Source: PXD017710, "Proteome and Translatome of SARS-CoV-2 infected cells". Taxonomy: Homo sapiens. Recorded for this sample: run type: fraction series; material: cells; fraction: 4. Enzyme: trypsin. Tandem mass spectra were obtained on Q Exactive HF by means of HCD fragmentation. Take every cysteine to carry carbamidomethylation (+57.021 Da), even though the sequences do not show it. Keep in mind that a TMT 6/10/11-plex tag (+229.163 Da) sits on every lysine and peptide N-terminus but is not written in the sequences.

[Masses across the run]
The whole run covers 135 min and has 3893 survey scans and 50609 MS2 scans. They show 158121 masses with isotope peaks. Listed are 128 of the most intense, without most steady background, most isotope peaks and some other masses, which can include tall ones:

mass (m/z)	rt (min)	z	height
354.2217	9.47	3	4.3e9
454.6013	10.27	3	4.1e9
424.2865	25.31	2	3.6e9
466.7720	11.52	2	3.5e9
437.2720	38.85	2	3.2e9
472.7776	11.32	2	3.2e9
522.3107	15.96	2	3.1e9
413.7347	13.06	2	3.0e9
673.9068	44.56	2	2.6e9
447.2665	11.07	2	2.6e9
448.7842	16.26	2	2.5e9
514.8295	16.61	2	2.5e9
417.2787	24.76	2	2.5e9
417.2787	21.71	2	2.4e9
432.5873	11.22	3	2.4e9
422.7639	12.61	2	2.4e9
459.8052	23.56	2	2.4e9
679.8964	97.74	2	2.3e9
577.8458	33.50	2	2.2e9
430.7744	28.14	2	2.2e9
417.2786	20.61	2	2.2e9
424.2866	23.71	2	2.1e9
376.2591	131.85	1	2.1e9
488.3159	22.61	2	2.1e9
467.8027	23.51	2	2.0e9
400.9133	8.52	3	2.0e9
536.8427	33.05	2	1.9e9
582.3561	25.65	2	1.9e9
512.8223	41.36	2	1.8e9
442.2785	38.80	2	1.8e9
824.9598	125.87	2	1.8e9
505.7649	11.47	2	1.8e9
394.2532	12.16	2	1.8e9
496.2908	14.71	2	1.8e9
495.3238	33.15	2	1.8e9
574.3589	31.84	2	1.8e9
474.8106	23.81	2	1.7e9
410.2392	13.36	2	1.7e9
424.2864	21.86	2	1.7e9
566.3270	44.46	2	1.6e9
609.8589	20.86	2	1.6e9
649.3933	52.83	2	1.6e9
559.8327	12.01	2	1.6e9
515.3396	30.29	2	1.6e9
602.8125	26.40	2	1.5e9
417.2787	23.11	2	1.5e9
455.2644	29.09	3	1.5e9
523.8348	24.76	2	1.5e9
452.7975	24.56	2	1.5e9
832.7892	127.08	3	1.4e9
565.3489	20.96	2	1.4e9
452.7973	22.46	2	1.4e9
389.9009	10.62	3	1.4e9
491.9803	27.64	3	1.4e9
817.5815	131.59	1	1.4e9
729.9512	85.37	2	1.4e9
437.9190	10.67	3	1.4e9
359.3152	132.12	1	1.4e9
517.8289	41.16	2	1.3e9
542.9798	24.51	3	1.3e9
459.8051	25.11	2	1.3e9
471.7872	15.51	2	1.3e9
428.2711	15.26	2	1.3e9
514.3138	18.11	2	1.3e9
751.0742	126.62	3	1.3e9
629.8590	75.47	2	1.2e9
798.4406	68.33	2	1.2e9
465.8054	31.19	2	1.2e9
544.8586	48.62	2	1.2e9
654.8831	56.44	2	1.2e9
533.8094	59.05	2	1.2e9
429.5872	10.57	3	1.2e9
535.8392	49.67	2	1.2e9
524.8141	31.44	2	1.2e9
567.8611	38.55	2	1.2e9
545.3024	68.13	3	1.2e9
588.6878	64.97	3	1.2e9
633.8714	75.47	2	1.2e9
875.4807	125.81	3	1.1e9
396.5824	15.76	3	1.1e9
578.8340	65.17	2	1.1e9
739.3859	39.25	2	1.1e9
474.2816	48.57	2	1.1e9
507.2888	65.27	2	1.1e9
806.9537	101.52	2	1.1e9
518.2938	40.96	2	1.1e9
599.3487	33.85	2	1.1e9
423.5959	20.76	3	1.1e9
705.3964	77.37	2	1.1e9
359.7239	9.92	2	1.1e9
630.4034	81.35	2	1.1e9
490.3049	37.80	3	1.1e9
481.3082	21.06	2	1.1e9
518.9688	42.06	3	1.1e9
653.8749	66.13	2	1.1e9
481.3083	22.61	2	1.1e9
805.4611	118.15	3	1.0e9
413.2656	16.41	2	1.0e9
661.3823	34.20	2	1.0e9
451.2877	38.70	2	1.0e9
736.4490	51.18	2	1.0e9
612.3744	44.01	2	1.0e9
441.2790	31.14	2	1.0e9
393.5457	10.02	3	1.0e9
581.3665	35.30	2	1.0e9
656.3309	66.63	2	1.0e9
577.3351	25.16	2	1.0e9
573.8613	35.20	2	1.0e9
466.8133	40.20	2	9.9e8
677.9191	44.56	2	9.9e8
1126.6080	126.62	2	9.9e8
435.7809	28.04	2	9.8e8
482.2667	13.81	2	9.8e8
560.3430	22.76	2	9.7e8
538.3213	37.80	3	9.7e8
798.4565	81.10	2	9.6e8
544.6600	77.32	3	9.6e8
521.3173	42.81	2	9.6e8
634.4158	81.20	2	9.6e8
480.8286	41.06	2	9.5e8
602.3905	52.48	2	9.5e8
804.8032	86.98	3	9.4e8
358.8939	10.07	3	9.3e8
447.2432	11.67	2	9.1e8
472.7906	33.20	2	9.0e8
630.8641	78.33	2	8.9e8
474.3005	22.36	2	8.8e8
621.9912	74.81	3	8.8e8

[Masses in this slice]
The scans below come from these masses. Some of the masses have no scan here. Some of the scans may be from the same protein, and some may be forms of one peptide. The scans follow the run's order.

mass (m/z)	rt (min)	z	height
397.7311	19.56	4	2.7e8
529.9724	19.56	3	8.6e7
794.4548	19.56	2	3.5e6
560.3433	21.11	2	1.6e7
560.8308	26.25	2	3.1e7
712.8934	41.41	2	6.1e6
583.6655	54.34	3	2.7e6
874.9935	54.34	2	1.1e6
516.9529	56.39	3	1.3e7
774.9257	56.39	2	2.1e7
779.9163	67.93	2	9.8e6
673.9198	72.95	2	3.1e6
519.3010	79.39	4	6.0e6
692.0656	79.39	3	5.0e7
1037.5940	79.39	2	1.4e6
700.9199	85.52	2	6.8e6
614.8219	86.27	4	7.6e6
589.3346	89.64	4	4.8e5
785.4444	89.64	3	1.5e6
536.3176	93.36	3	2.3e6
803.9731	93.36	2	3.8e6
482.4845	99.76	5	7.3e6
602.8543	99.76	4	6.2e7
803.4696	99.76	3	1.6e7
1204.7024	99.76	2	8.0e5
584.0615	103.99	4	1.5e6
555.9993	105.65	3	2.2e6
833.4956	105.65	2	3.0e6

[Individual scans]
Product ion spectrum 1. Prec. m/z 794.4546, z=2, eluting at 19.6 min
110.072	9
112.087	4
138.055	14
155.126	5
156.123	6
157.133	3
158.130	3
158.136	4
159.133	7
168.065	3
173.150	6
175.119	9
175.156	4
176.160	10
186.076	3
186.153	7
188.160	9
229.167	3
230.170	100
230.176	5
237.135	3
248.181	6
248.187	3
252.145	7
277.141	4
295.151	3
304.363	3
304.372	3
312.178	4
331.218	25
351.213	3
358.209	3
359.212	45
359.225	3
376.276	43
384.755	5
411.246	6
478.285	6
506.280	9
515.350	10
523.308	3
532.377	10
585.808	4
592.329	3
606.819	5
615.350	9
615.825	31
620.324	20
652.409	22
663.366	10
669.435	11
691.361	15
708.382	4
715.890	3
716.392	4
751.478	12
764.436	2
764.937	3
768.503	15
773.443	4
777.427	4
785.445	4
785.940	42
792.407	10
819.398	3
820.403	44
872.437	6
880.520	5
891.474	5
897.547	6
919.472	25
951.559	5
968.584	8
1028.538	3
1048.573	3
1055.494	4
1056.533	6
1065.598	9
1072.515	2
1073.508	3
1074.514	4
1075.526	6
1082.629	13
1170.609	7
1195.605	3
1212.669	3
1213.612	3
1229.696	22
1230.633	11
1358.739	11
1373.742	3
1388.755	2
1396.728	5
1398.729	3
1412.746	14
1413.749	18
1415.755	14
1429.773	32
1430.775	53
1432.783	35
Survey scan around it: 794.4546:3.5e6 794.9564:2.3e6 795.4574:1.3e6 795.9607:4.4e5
Ions assigned: 376.276: y1 | 532.377: y2 | 669.435: y3 | 768.503: y4 | 384.755: y4^2+ | 897.547: y5 | 968.584: y6 | 1082.629: y7 | 1229.696: y8 | 615.350: y8^2+ | 359.212: b1 | 506.280: b2 | 620.324: b3 | 691.361: b4 | 820.403: b5 | 919.472: b6 | 1056.533: b7 | 606.819: b8^2+ | 515.350: y2-NH3 | 652.409: y3-NH3 | 751.478: y4-NH3 | 880.520: y5-NH3 | 951.559: y6-NH3 | 1065.598: y7-NH3 | 1212.669: y8-NH3 | 1195.605: b8-NH3 | 331.218: a1 | 478.285: a2 | 592.329: a3 | 663.366: a4 | 792.407: a5 | 891.474: a6 | 1028.538: a7 | 785.445: parent-H2O^2+ | 785.940: parent-NH3^2+ | 237.135: int. VH | 110.072: immonium H | 112.087: immonium R-NH3 | 230.170: cleaved tag
Top candidate: EFNAEVHRK (high, 99%)

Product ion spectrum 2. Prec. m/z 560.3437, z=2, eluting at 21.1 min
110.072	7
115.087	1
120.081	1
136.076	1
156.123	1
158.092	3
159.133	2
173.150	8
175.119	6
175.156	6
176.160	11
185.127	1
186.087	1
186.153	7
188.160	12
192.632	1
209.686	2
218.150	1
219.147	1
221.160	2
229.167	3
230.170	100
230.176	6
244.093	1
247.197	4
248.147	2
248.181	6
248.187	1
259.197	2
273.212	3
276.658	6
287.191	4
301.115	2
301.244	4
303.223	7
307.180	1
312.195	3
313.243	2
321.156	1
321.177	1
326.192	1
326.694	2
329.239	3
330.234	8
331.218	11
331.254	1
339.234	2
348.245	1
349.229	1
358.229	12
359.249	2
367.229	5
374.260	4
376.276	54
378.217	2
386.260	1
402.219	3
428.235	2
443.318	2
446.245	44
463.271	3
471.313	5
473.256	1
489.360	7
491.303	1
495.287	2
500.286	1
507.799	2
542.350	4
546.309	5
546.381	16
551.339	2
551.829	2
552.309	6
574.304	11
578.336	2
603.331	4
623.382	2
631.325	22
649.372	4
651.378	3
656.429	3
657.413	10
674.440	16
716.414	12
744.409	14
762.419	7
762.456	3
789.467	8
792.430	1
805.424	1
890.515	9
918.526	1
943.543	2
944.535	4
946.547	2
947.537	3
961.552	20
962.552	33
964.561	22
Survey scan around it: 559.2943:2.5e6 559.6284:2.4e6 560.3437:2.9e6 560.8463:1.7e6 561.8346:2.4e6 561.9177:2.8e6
Ions assigned: -
Top candidate: unknown

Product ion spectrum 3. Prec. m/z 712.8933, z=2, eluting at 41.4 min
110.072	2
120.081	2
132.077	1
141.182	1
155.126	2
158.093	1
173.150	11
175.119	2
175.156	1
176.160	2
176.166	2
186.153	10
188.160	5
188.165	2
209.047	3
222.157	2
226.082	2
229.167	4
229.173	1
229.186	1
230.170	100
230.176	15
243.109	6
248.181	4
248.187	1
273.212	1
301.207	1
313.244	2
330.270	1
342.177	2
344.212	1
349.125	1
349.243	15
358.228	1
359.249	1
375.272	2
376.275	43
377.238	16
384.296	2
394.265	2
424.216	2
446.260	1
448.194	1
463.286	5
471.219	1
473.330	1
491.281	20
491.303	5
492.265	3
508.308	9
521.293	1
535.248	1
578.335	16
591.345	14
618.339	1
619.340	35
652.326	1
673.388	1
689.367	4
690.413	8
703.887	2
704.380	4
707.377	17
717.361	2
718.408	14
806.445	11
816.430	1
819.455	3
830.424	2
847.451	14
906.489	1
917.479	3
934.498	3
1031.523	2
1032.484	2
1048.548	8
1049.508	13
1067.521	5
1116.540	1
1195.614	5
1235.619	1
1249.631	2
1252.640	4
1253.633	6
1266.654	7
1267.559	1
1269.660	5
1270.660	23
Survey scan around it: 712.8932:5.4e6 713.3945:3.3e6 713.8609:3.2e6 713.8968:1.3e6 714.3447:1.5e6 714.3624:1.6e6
Ions assigned: 376.275: y1 | 491.303: y2 | 578.335: y3 | 707.377: y4 | 806.445: y5 | 1048.548: y7 | 377.238: b1 | 491.281: b2 | 619.340: b3 | 718.408: b4 | 847.451: b5 | 1049.508: b7 | 359.249: y1-NH3 | 689.367: y4-H2O | 917.479: y6-NH3 | 1031.523: y7-NH3 | 830.424: b5-NH3 | 1032.484: b7-NH3 | 349.243: a1 | 463.286: a2 | 591.345: a3 | 690.413: a4 | 819.455: a5 | 703.887: parent-H2O^2+ | 704.380: parent-NH3^2+ | 243.109: int. NQ | 342.177: int. NQV | 471.219: int. NQVE | 120.081: immonium F | 230.170: cleaved tag
Top candidate: FNQVESDK (high, 99%)

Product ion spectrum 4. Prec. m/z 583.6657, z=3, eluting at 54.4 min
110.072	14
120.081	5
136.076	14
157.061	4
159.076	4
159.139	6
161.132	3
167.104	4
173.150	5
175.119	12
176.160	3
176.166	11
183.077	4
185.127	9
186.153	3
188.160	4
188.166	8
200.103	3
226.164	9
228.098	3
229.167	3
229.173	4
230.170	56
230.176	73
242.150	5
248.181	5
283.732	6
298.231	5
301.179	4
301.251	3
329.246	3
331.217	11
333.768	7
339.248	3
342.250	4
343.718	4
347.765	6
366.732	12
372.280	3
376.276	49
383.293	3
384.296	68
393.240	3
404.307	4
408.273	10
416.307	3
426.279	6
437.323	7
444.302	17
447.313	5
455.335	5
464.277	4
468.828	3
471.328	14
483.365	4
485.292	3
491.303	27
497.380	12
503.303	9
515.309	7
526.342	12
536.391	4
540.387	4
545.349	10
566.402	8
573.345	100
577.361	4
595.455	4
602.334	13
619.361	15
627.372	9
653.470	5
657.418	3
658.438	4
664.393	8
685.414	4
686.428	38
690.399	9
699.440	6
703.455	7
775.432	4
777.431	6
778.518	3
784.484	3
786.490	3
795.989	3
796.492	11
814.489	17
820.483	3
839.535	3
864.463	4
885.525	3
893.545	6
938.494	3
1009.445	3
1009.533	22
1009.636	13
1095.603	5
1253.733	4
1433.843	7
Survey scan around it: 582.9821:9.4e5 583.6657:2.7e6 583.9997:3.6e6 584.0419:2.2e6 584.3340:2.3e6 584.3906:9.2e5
Ions assigned: 376.276: y1 | 491.303: y2 | 619.361: y3 | 690.399: y4 | 777.431: y5 | 864.463: y6 | 331.217: b1 | 444.302: b2 | 573.345: b3 | 686.428: b4 | 814.489: b5 | 885.525: b6 | 602.334: y3-NH3 | 301.179: y3-H2O^2+ | 416.307: a2 | 545.349: a3 | 658.438: a4 | 786.490: a5 | 230.170: cleaved tag
Top candidate: TLELQASSAQDK (high, 99%)

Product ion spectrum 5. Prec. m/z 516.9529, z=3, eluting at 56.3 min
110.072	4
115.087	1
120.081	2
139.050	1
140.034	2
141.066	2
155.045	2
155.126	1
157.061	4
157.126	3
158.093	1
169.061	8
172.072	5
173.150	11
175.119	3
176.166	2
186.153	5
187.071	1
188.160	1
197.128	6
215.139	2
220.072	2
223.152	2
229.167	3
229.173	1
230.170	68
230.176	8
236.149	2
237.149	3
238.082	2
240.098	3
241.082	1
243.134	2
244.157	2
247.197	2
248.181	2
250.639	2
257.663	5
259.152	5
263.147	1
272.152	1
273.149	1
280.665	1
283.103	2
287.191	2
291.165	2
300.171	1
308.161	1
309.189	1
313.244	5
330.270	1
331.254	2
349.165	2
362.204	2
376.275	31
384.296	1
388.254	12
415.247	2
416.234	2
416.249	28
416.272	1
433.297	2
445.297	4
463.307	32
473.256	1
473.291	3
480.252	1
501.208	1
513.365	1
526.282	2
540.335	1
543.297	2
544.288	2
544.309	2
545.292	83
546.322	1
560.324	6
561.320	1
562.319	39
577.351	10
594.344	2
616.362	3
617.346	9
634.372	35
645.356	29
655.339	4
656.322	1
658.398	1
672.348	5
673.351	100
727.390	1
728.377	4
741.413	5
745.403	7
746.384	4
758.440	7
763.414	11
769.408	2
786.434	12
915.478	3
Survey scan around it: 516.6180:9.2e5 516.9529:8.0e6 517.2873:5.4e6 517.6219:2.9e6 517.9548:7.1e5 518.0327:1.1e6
Ions assigned: 376.275: y1 | 463.307: y2 | 577.351: y3 | 634.372: y4 | 763.414: y5 | 416.249: b1 | 545.292: b2 | 673.351: b3 | 786.434: b4 | 915.478: b5 | 445.297: y2-H2O | 223.152: y2-H2O^2+ | 560.324: y3-NH3 | 280.665: y3-NH3^2+ | 616.362: y4-H2O | 617.346: y4-NH3 | 745.403: y5-H2O | 746.384: y5-NH3 | 655.339: b3-H2O | 656.322: b3-NH3 | 769.408: b4-NH3 | 388.254: a1 | 645.356: a3 | 758.440: a4 | 169.061: int. EG-H2O | 172.072: int. GN | 187.071: int. EG | 215.139: int. IE-CO | 243.134: int. IE | 230.170: cleaved tag
Top candidate: WEQIEGNSK (high, 99%)

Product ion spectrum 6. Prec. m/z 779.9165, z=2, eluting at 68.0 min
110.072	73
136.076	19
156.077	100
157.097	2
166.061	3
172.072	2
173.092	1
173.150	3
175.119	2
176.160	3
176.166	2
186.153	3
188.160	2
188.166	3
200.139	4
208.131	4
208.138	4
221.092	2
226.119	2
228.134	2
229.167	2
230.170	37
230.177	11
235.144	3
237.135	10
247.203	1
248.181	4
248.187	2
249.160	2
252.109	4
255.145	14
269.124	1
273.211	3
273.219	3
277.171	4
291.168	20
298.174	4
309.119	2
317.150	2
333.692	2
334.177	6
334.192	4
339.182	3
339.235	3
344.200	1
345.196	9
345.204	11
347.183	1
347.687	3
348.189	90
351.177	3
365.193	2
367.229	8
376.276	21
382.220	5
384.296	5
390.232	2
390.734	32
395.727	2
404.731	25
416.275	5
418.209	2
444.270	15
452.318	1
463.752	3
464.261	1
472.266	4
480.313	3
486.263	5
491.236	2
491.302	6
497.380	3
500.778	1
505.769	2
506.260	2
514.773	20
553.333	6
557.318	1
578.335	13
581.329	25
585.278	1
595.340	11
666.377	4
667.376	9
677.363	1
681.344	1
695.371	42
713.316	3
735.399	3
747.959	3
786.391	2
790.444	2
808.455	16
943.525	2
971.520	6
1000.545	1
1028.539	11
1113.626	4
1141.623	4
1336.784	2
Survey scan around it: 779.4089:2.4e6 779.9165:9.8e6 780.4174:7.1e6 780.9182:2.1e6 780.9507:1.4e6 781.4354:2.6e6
Ions assigned: -
Top candidate: no confident match

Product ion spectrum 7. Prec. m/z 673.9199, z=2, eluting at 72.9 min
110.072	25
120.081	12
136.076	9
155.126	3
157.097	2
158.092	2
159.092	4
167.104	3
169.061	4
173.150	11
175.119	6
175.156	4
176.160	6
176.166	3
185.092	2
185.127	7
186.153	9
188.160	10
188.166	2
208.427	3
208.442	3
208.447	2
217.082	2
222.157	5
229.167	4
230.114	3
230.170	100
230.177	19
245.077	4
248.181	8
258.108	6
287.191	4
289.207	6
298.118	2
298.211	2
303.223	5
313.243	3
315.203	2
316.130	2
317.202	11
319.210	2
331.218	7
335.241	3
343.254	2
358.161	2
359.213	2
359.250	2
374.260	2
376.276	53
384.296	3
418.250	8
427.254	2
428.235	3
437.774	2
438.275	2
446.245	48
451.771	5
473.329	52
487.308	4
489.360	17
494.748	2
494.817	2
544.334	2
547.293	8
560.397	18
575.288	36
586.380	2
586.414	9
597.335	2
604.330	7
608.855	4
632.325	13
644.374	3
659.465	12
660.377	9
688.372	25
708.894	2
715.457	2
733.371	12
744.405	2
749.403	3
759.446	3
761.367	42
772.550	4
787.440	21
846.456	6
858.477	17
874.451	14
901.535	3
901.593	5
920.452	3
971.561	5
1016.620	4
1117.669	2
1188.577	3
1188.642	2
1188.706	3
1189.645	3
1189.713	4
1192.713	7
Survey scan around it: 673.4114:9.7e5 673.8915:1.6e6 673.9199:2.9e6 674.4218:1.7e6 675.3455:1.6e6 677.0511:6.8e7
Ions assigned: 376.276: y1 | 489.360: y2 | 560.397: y3 | 659.465: y4 | 772.550: y5 | 901.593: y6 | 1016.620: y7 | 331.218: b1 | 446.245: b2 | 575.288: b3 | 688.372: b4 | 787.440: b5 | 858.477: b6 | 971.561: b7 | 359.250: y1-NH3 | 428.235: b2-H2O | 303.223: a1 | 418.250: a2 | 547.293: a3 | 660.377: a4 | 759.446: a5 | 358.161: int. DEI | 230.170: cleaved tag
Top candidate: TDEIVALK (high, 99%)
Another precursor seems to contribute: SEWELPK [z=2] - 473.329: y2 | 586.414: y3 | 632.325: b3 | 715.457: y4 | 761.367: b4 | 874.451: b5 | 901.535: y5

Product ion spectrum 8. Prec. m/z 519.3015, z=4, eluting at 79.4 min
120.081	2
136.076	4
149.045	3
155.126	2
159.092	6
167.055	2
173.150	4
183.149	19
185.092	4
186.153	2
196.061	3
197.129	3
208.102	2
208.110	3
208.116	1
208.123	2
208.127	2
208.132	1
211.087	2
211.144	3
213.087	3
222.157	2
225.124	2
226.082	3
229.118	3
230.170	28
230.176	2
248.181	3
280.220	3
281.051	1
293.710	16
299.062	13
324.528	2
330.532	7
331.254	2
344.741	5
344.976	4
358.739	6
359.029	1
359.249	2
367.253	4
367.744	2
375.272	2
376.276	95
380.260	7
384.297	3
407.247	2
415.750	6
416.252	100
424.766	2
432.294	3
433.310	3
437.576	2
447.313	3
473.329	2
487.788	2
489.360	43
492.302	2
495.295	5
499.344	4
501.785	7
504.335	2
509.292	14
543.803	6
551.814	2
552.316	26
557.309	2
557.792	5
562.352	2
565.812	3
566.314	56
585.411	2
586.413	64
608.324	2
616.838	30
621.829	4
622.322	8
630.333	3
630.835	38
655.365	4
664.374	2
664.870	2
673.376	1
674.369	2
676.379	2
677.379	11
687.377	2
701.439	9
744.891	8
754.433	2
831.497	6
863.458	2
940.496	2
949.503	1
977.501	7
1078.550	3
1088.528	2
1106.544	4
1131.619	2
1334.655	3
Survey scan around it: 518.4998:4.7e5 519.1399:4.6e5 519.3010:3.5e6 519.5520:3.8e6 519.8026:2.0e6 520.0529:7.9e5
Ions assigned: 376.276: y1 | 489.360: y2 | 586.413: y3 | 293.710: y3^2+ | 701.439: y4 | 358.739: b2^2+ | 831.497: b3 | 416.252: b3^2+ | 509.292: b4^2+ | 1131.619: b5 | 566.314: b5^2+ | 630.835: b6^2+ | 687.377: b7^2+ | 744.891: b8^2+ | 359.249: y1-NH3 | 407.247: b3-H2O^2+ | 557.309: b5-H2O^2+ | 621.829: b6-H2O^2+ | 622.322: b6-NH3^2+ | 183.149: int. PI-CO | 185.092: int. DP-CO | 211.144: int. PI | 213.087: int. DP | 229.118: int. ID | 159.092: immonium W | 230.170: cleaved tag
Top candidate: KEDWNEIDPIK (high, 99%)

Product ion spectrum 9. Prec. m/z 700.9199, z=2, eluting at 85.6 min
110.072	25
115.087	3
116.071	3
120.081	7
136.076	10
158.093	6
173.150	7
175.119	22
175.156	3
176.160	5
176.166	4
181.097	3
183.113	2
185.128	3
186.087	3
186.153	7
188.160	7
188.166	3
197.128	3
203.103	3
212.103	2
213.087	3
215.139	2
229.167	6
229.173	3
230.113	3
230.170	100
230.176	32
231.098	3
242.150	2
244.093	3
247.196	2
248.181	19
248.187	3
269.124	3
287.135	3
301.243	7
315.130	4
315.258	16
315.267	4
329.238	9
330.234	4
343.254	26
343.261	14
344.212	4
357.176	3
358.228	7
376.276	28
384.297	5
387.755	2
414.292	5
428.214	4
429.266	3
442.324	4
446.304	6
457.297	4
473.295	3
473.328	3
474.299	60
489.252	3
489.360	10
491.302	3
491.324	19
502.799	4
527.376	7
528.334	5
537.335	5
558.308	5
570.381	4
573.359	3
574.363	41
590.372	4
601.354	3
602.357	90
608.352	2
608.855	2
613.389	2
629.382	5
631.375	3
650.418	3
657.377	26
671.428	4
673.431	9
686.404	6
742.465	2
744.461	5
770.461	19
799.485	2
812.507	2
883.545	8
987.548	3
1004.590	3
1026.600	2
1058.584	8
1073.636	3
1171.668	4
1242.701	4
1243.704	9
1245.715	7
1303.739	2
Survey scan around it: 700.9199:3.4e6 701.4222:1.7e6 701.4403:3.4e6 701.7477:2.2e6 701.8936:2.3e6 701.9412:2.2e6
Ions assigned: 175.119: y1 | 631.375: y5 | 744.461: y6 | 987.548: y8 | 1058.584: y9 | 343.254: b1 | 414.292: b2 | 528.334: b3 | 657.377: b4 | 770.461: b5 | 883.545: b6 | 158.093: y1-NH3 | 287.135: y2-NH3 | 315.258: a1 | 629.382: a4 | 742.465: a5 | 230.170: cleaved tag
Top candidate: IANELLLTER (high, 99%)
Another precursor seems to contribute: VIQEIVDK [z=2] - 376.276: y1 | 442.324: b2 | 491.302: y2 | 570.381: b3 | 590.372: y3 | 812.507: b5 | 1026.600: b7 | 1073.636: y7

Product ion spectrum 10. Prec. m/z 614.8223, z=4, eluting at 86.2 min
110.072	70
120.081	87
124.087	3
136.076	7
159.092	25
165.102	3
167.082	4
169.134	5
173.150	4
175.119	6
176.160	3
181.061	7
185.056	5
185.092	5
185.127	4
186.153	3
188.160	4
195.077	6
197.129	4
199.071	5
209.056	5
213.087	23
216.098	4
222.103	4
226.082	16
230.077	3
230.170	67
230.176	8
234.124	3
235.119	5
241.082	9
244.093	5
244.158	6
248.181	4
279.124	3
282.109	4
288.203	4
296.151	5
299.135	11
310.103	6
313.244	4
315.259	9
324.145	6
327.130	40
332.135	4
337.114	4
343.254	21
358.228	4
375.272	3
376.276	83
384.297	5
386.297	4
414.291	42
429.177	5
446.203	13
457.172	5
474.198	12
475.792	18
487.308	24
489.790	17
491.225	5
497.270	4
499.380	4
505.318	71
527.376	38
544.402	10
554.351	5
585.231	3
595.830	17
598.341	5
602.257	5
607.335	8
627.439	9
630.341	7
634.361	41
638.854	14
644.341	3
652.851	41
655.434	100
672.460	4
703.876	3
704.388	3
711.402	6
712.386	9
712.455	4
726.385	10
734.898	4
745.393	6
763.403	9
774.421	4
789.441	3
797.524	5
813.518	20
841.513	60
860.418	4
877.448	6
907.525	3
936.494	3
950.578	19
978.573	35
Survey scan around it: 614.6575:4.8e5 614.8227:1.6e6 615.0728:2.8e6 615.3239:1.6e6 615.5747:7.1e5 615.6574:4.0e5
Ions assigned: 376.276: y1 | 505.318: y2 | 634.361: y3 | 763.403: y4 | 877.448: y5 | 343.254: b1 | 414.291: b2 | 527.376: b3 | 655.434: b4 | 841.513: b5 | 978.573: b6 | 489.790: b6^2+ | 595.830: b8^2+ | 652.851: b9^2+ | 726.385: b10^2+ | 487.308: y2-H2O | 244.158: y2-H2O^2+ | 745.393: y4-H2O | 860.418: y5-NH3 | 644.341: b9-NH3^2+ | 315.259: a1 | 386.297: a2 | 499.380: a3 | 627.439: a4 | 813.518: a5 | 950.578: a6 | 185.092: int. PD-CO | 185.127: int. AL | 213.087: int. PD | 216.098: int. NE-CO | 226.082: int. NE-H2O | 230.077: int. DN | 235.119: int. HP | 244.093: int. NE | 296.151: int. WH-CO | 324.145: int. WH | 327.130: int. PDN | 474.198: int. PDNF | 602.257: int. PDNFQ | 110.072: immonium H | 120.081: immonium F | 159.092: immonium W | 230.170: cleaved tag
Top candidate: LALQWHPDNFQNEEEK (high, 99%)

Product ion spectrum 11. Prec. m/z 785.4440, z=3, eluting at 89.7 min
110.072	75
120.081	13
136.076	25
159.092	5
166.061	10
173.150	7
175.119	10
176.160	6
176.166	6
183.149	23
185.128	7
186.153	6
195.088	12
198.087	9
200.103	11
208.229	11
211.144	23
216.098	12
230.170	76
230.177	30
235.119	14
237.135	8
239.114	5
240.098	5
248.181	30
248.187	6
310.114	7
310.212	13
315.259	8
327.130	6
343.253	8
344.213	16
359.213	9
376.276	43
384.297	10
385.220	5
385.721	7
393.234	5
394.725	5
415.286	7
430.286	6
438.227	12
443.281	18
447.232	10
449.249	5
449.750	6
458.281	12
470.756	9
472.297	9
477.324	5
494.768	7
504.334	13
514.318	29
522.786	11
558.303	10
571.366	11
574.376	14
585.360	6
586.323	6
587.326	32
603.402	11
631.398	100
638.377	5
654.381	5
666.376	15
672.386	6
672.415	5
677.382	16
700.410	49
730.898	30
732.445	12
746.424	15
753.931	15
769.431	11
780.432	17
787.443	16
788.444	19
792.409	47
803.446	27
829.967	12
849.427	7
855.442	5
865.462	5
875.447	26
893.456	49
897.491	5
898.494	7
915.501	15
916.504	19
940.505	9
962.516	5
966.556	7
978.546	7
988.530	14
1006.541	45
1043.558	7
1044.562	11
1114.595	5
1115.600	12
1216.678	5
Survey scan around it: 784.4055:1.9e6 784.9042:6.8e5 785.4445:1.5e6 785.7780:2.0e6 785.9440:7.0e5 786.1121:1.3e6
Ions assigned: 376.276: y1 | 477.324: y2 | 574.376: y3 | 631.398: y4 | 746.424: y5 | 803.446: y6 | 940.505: y7 | 470.756: y7^2+ | 344.213: b1 | 443.281: b2 | 514.318: b3 | 677.382: b4 | 792.409: b5 | 893.456: b6 | 1006.541: b7 | 1216.678: b9 | 666.376: y11-NH3^2+ | 875.447: b6-H2O | 988.530: b7-H2O | 415.286: a2 | 865.462: a6 | 978.546: a7 | 183.149: int. LP-CO | 195.088: int. HG | 211.144: int. LP | 237.135: int. VH | 310.114: int. HGN[+0.9840] | 310.212: int. PIV | 327.130: int. GN[+0.9840]GP | 110.072: immonium H | 136.076: immonium Y | 230.170: cleaved tag
Top candidate: NVAYDTLPIVVHGN[+0.9840]GPTK (high, 99%)

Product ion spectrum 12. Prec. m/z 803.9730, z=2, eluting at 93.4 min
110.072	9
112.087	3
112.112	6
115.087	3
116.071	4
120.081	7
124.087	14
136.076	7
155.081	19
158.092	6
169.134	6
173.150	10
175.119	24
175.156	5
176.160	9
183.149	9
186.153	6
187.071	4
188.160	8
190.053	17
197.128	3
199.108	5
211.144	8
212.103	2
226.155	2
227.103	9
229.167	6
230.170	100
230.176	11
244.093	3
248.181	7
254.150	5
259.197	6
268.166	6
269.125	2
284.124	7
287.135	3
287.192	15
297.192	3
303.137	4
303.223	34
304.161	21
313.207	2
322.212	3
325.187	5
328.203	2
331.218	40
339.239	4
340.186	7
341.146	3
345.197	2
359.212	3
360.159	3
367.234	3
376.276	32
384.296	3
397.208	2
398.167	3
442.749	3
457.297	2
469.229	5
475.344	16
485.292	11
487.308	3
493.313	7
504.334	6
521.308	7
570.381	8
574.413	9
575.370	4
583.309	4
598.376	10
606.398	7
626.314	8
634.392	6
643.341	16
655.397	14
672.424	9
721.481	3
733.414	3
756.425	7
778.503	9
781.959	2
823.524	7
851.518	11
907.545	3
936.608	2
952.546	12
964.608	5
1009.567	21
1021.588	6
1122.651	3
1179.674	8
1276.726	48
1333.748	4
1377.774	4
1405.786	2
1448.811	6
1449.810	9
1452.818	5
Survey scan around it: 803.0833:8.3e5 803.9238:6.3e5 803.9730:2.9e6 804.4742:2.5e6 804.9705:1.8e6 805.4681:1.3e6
Ions assigned: 175.119: y1 | 304.161: y2 | 643.341: y5 | 756.425: y6 | 952.546: y8 | 1009.567: y9 | 1122.651: y10 | 1179.674: y11 | 1276.726: y12 | 331.218: b1 | 485.292: b3 | 598.376: b4 | 655.397: b5 | 851.518: b7 | 964.608: b8 | 158.092: y1-NH3 | 287.135: y2-NH3 | 626.314: y5-NH3 | 303.223: a1 | 457.297: a3 | 570.381: a4 | 823.524: a7 | 936.608: a8 | 254.150: int. GPV | 268.166: int. PGI | 325.187: int. PGIG | 340.186: int. PLE | 367.234: int. IGPV | 469.229: int. PLEE | 521.308: int. PGIGPV | 112.087: immonium R-NH3 | 230.170: cleaved tag
Top candidate: TPGIGPVLPLEER (high, 99%)

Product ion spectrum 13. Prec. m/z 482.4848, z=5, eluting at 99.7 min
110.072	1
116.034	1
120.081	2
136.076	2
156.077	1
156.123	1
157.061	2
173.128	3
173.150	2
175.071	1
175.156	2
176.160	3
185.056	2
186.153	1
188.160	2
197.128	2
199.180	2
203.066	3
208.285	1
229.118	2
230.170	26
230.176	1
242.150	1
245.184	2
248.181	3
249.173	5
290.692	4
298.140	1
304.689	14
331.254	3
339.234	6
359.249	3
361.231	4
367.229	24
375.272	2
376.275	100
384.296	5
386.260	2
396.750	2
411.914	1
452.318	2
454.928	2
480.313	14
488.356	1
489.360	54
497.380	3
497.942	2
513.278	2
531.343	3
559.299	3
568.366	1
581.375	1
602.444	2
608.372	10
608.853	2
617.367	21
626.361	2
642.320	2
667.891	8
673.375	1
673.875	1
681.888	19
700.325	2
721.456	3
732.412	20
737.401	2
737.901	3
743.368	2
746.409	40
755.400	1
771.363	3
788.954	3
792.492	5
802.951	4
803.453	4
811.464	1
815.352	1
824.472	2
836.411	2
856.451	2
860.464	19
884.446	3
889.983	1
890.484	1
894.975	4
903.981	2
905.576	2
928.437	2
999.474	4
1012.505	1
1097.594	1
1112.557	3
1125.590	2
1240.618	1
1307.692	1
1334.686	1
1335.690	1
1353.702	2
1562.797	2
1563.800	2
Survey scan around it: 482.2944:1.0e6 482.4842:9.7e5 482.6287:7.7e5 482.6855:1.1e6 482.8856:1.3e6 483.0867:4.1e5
Ions assigned: 376.275: y1 | 489.360: y2 | 245.184: y2^2+ | 602.444: y3 | 367.229: b1 | 480.313: b2 | 608.372: b3 | 304.689: b3^2+ | 721.456: b4 | 361.231: b4^2+ | 792.492: b5 | 396.750: b5^2+ | 905.576: b6 | 531.343: b7^2+ | 617.367: b9^2+ | 411.914: b9^3+ | 681.888: b10^2+ | 454.928: b10^3+ | 746.409: b11^2+ | 497.942: b11^3+ | 802.951: b12^2+ | 860.464: b13^2+ | 903.981: b14^2+ | 359.249: y1-NH3 | 608.853: b9-NH3^2+ | 673.375: b10-NH3^2+ | 737.401: b11-H2O^2+ | 737.901: b11-NH3^2+ | 894.975: b14-H2O^2+ | 339.234: a1 | 452.318: a2 | 175.071: int. DS-CO | 185.056: int. DS-H2O | 203.066: int. DS | 229.118: int. LD | 242.150: int. LQ | 110.072: immonium H | 230.170: cleaved tag | 673.875: b10-NH3^2+ isotope | 803.453: b12^2+ isotope
Top candidate: HLQLAIRGDEELDSLIK (high, 99%)

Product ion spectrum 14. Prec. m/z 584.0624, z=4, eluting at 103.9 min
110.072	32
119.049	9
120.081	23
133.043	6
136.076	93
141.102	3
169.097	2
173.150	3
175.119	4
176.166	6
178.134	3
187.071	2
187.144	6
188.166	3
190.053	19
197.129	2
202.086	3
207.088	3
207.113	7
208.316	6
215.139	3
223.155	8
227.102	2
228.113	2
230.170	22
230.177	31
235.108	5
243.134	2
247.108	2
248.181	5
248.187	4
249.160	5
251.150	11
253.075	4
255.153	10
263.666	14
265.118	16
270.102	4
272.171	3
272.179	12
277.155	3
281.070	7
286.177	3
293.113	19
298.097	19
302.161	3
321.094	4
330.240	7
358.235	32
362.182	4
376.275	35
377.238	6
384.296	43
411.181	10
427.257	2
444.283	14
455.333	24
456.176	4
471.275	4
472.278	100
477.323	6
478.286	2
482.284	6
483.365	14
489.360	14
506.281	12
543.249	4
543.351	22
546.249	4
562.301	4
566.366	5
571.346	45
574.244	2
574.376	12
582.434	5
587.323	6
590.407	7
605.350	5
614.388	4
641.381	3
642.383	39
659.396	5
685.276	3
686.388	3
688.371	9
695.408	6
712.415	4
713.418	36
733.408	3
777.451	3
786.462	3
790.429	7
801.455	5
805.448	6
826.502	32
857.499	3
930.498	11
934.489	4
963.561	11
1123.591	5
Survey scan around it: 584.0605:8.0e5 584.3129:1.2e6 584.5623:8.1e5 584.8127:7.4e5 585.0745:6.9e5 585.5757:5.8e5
Ions assigned: -
Top candidate: none found

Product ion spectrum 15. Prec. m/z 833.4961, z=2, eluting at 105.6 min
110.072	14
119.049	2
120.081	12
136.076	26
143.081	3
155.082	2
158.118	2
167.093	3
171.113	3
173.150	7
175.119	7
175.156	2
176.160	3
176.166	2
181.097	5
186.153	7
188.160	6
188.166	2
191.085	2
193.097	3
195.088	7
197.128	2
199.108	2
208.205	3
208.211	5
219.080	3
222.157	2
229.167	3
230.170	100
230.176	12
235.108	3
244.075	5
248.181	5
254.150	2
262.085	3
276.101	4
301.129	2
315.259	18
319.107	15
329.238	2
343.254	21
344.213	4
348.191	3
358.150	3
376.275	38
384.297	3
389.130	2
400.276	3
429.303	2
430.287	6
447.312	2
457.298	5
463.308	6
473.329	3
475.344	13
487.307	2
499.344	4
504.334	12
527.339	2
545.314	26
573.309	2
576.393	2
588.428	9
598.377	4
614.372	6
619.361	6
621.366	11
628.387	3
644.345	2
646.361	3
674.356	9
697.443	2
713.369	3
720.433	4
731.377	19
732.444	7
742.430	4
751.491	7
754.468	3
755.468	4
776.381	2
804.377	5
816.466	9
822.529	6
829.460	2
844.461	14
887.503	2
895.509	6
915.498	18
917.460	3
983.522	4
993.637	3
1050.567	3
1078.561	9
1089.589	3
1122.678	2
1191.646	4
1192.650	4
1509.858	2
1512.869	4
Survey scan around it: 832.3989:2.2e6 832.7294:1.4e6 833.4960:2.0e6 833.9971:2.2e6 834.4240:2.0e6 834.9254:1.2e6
Ions assigned: 376.275: y1 | 475.344: y2 | 588.428: y3 | 751.491: y4 | 822.529: y5 | 343.254: b1 | 430.287: b2 | 545.314: b3 | 674.356: b4 | 731.377: b5 | 844.461: b6 | 915.498: b7 | 1078.561: b8 | 1191.646: b9 | 713.369: b5-H2O | 315.259: a1 | 646.361: a4 | 816.466: a6 | 887.503: a7 | 1050.567: a8 | 348.191: int. IAY | 389.130: int. SDEG | 136.076: immonium Y | 230.170: cleaved tag | 1192.650: b9 isotope
Top candidate: ISDEGIAYLVK (high, 99%)

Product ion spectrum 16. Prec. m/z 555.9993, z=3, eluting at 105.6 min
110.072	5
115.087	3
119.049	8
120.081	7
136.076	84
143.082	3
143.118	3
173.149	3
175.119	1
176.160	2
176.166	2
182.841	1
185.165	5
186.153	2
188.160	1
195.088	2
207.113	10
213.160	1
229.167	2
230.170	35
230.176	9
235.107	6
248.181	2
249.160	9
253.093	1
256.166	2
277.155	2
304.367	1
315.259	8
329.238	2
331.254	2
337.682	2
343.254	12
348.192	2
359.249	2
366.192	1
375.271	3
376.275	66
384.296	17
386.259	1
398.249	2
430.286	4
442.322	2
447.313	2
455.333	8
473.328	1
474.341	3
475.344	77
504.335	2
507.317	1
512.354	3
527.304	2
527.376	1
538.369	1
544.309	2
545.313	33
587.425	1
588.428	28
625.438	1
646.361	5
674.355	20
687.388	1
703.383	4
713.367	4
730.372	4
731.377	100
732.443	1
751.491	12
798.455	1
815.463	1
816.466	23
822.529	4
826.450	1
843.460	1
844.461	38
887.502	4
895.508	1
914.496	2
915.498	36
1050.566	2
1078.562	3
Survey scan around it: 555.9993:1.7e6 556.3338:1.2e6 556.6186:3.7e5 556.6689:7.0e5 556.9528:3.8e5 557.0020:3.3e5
The same neutral mass as scan 15, at another charge and at about the same time. Recurring here: that scan's b6, b7, b8, y1, y2, y3, y4 and y5.
Ions assigned: 376.275: y1 | 475.344: y2 | 588.428: y3 | 751.491: y4 | 822.529: y5 | 343.254: b1 | 430.286: b2 | 545.313: b3 | 674.355: b4 | 731.377: b5 | 844.461: b6 | 915.498: b7 | 1078.562: b8 | 359.249: y1-NH3 | 527.304: b3-H2O | 713.367: b5-H2O | 826.450: b6-H2O | 315.259: a1 | 646.361: a4 | 703.383: a5 | 816.466: a6 | 887.502: a7 | 1050.566: a8 | 185.165: int. LV-CO | 207.113: int. AY-CO | 213.160: int. LV | 235.107: int. AY | 249.160: int. YL-CO | 277.155: int. YL | 348.192: int. IAY | 136.076: immonium Y | 230.170: cleaved tag
Top candidate: ISDEGIAYLVK (high, 99%)

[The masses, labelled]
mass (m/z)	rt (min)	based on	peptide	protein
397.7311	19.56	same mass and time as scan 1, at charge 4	EFNAEVHRK	RPL5
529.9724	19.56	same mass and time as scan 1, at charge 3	EFNAEVHRK	RPL5
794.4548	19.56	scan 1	EFNAEVHRK	RPL5
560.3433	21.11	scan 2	not assigned	-
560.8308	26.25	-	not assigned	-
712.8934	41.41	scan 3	FNQVESDK	GALNT2
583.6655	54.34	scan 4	TLELQASSAQDK	FGD4
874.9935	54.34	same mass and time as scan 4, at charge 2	TLELQASSAQDK	FGD4
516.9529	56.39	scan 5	WEQIEGNSK	GALNT2
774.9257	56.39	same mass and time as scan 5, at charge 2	WEQIEGNSK	GALNT2
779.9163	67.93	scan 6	not assigned	-
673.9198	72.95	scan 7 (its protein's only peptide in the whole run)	TDEIVALK	CDK11A (or a close relative) (rests on one peptide)
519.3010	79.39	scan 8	KEDWNEIDPIK	GALNT2
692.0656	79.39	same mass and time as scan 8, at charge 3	KEDWNEIDPIK	GALNT2
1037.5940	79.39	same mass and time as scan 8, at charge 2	KEDWNEIDPIK	GALNT2
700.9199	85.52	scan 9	IANELLLTER	FGD4
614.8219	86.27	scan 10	LALQWHPDNFQNEEEK	DNAJC3
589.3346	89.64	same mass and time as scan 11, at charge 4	NVAYDTLPIVVHGN[+0.9840]GPTK	PLOD3
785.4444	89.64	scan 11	NVAYDTLPIVVHGN[+0.9840]GPTK	PLOD3
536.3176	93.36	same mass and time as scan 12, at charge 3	TPGIGPVLPLEER	FGD4
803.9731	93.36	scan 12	TPGIGPVLPLEER	FGD4
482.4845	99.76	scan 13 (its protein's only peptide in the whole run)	HLQLAIRGDEELDSLIK	H2AZ1 (or a close relative) (rests on one peptide)
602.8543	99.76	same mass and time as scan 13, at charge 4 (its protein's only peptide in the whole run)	HLQLAIRGDEELDSLIK	H2AZ1 (or a close relative) (rests on one peptide)
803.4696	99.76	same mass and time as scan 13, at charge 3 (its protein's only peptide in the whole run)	HLQLAIRGDEELDSLIK	H2AZ1 (or a close relative) (rests on one peptide)
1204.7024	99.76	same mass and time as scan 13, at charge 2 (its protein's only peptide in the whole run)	HLQLAIRGDEELDSLIK	H2AZ1 (or a close relative) (rests on one peptide)
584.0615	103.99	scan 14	not assigned	-
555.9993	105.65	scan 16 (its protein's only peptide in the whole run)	ISDEGIAYLVK	RFC4 (rests on one peptide)
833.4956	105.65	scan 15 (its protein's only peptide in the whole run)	ISDEGIAYLVK	RFC4 (rests on one peptide)

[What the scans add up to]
- Scans 3, 5 and 8: 3 peptides of Polypeptide N-acetylgalactosaminyltransferase 2 (GALNT2, Q10471). These scans cover residues 42-52, 104-111 and 522-530 of its 571 residues.
- Scans 4, 9 and 12: 3 peptides of FYVE, RhoGEF and PH domain-containing protein 4 (FGD4, Q96M96). These scans cover residues 158-170, 210-219 and 498-509 of its 766 residues.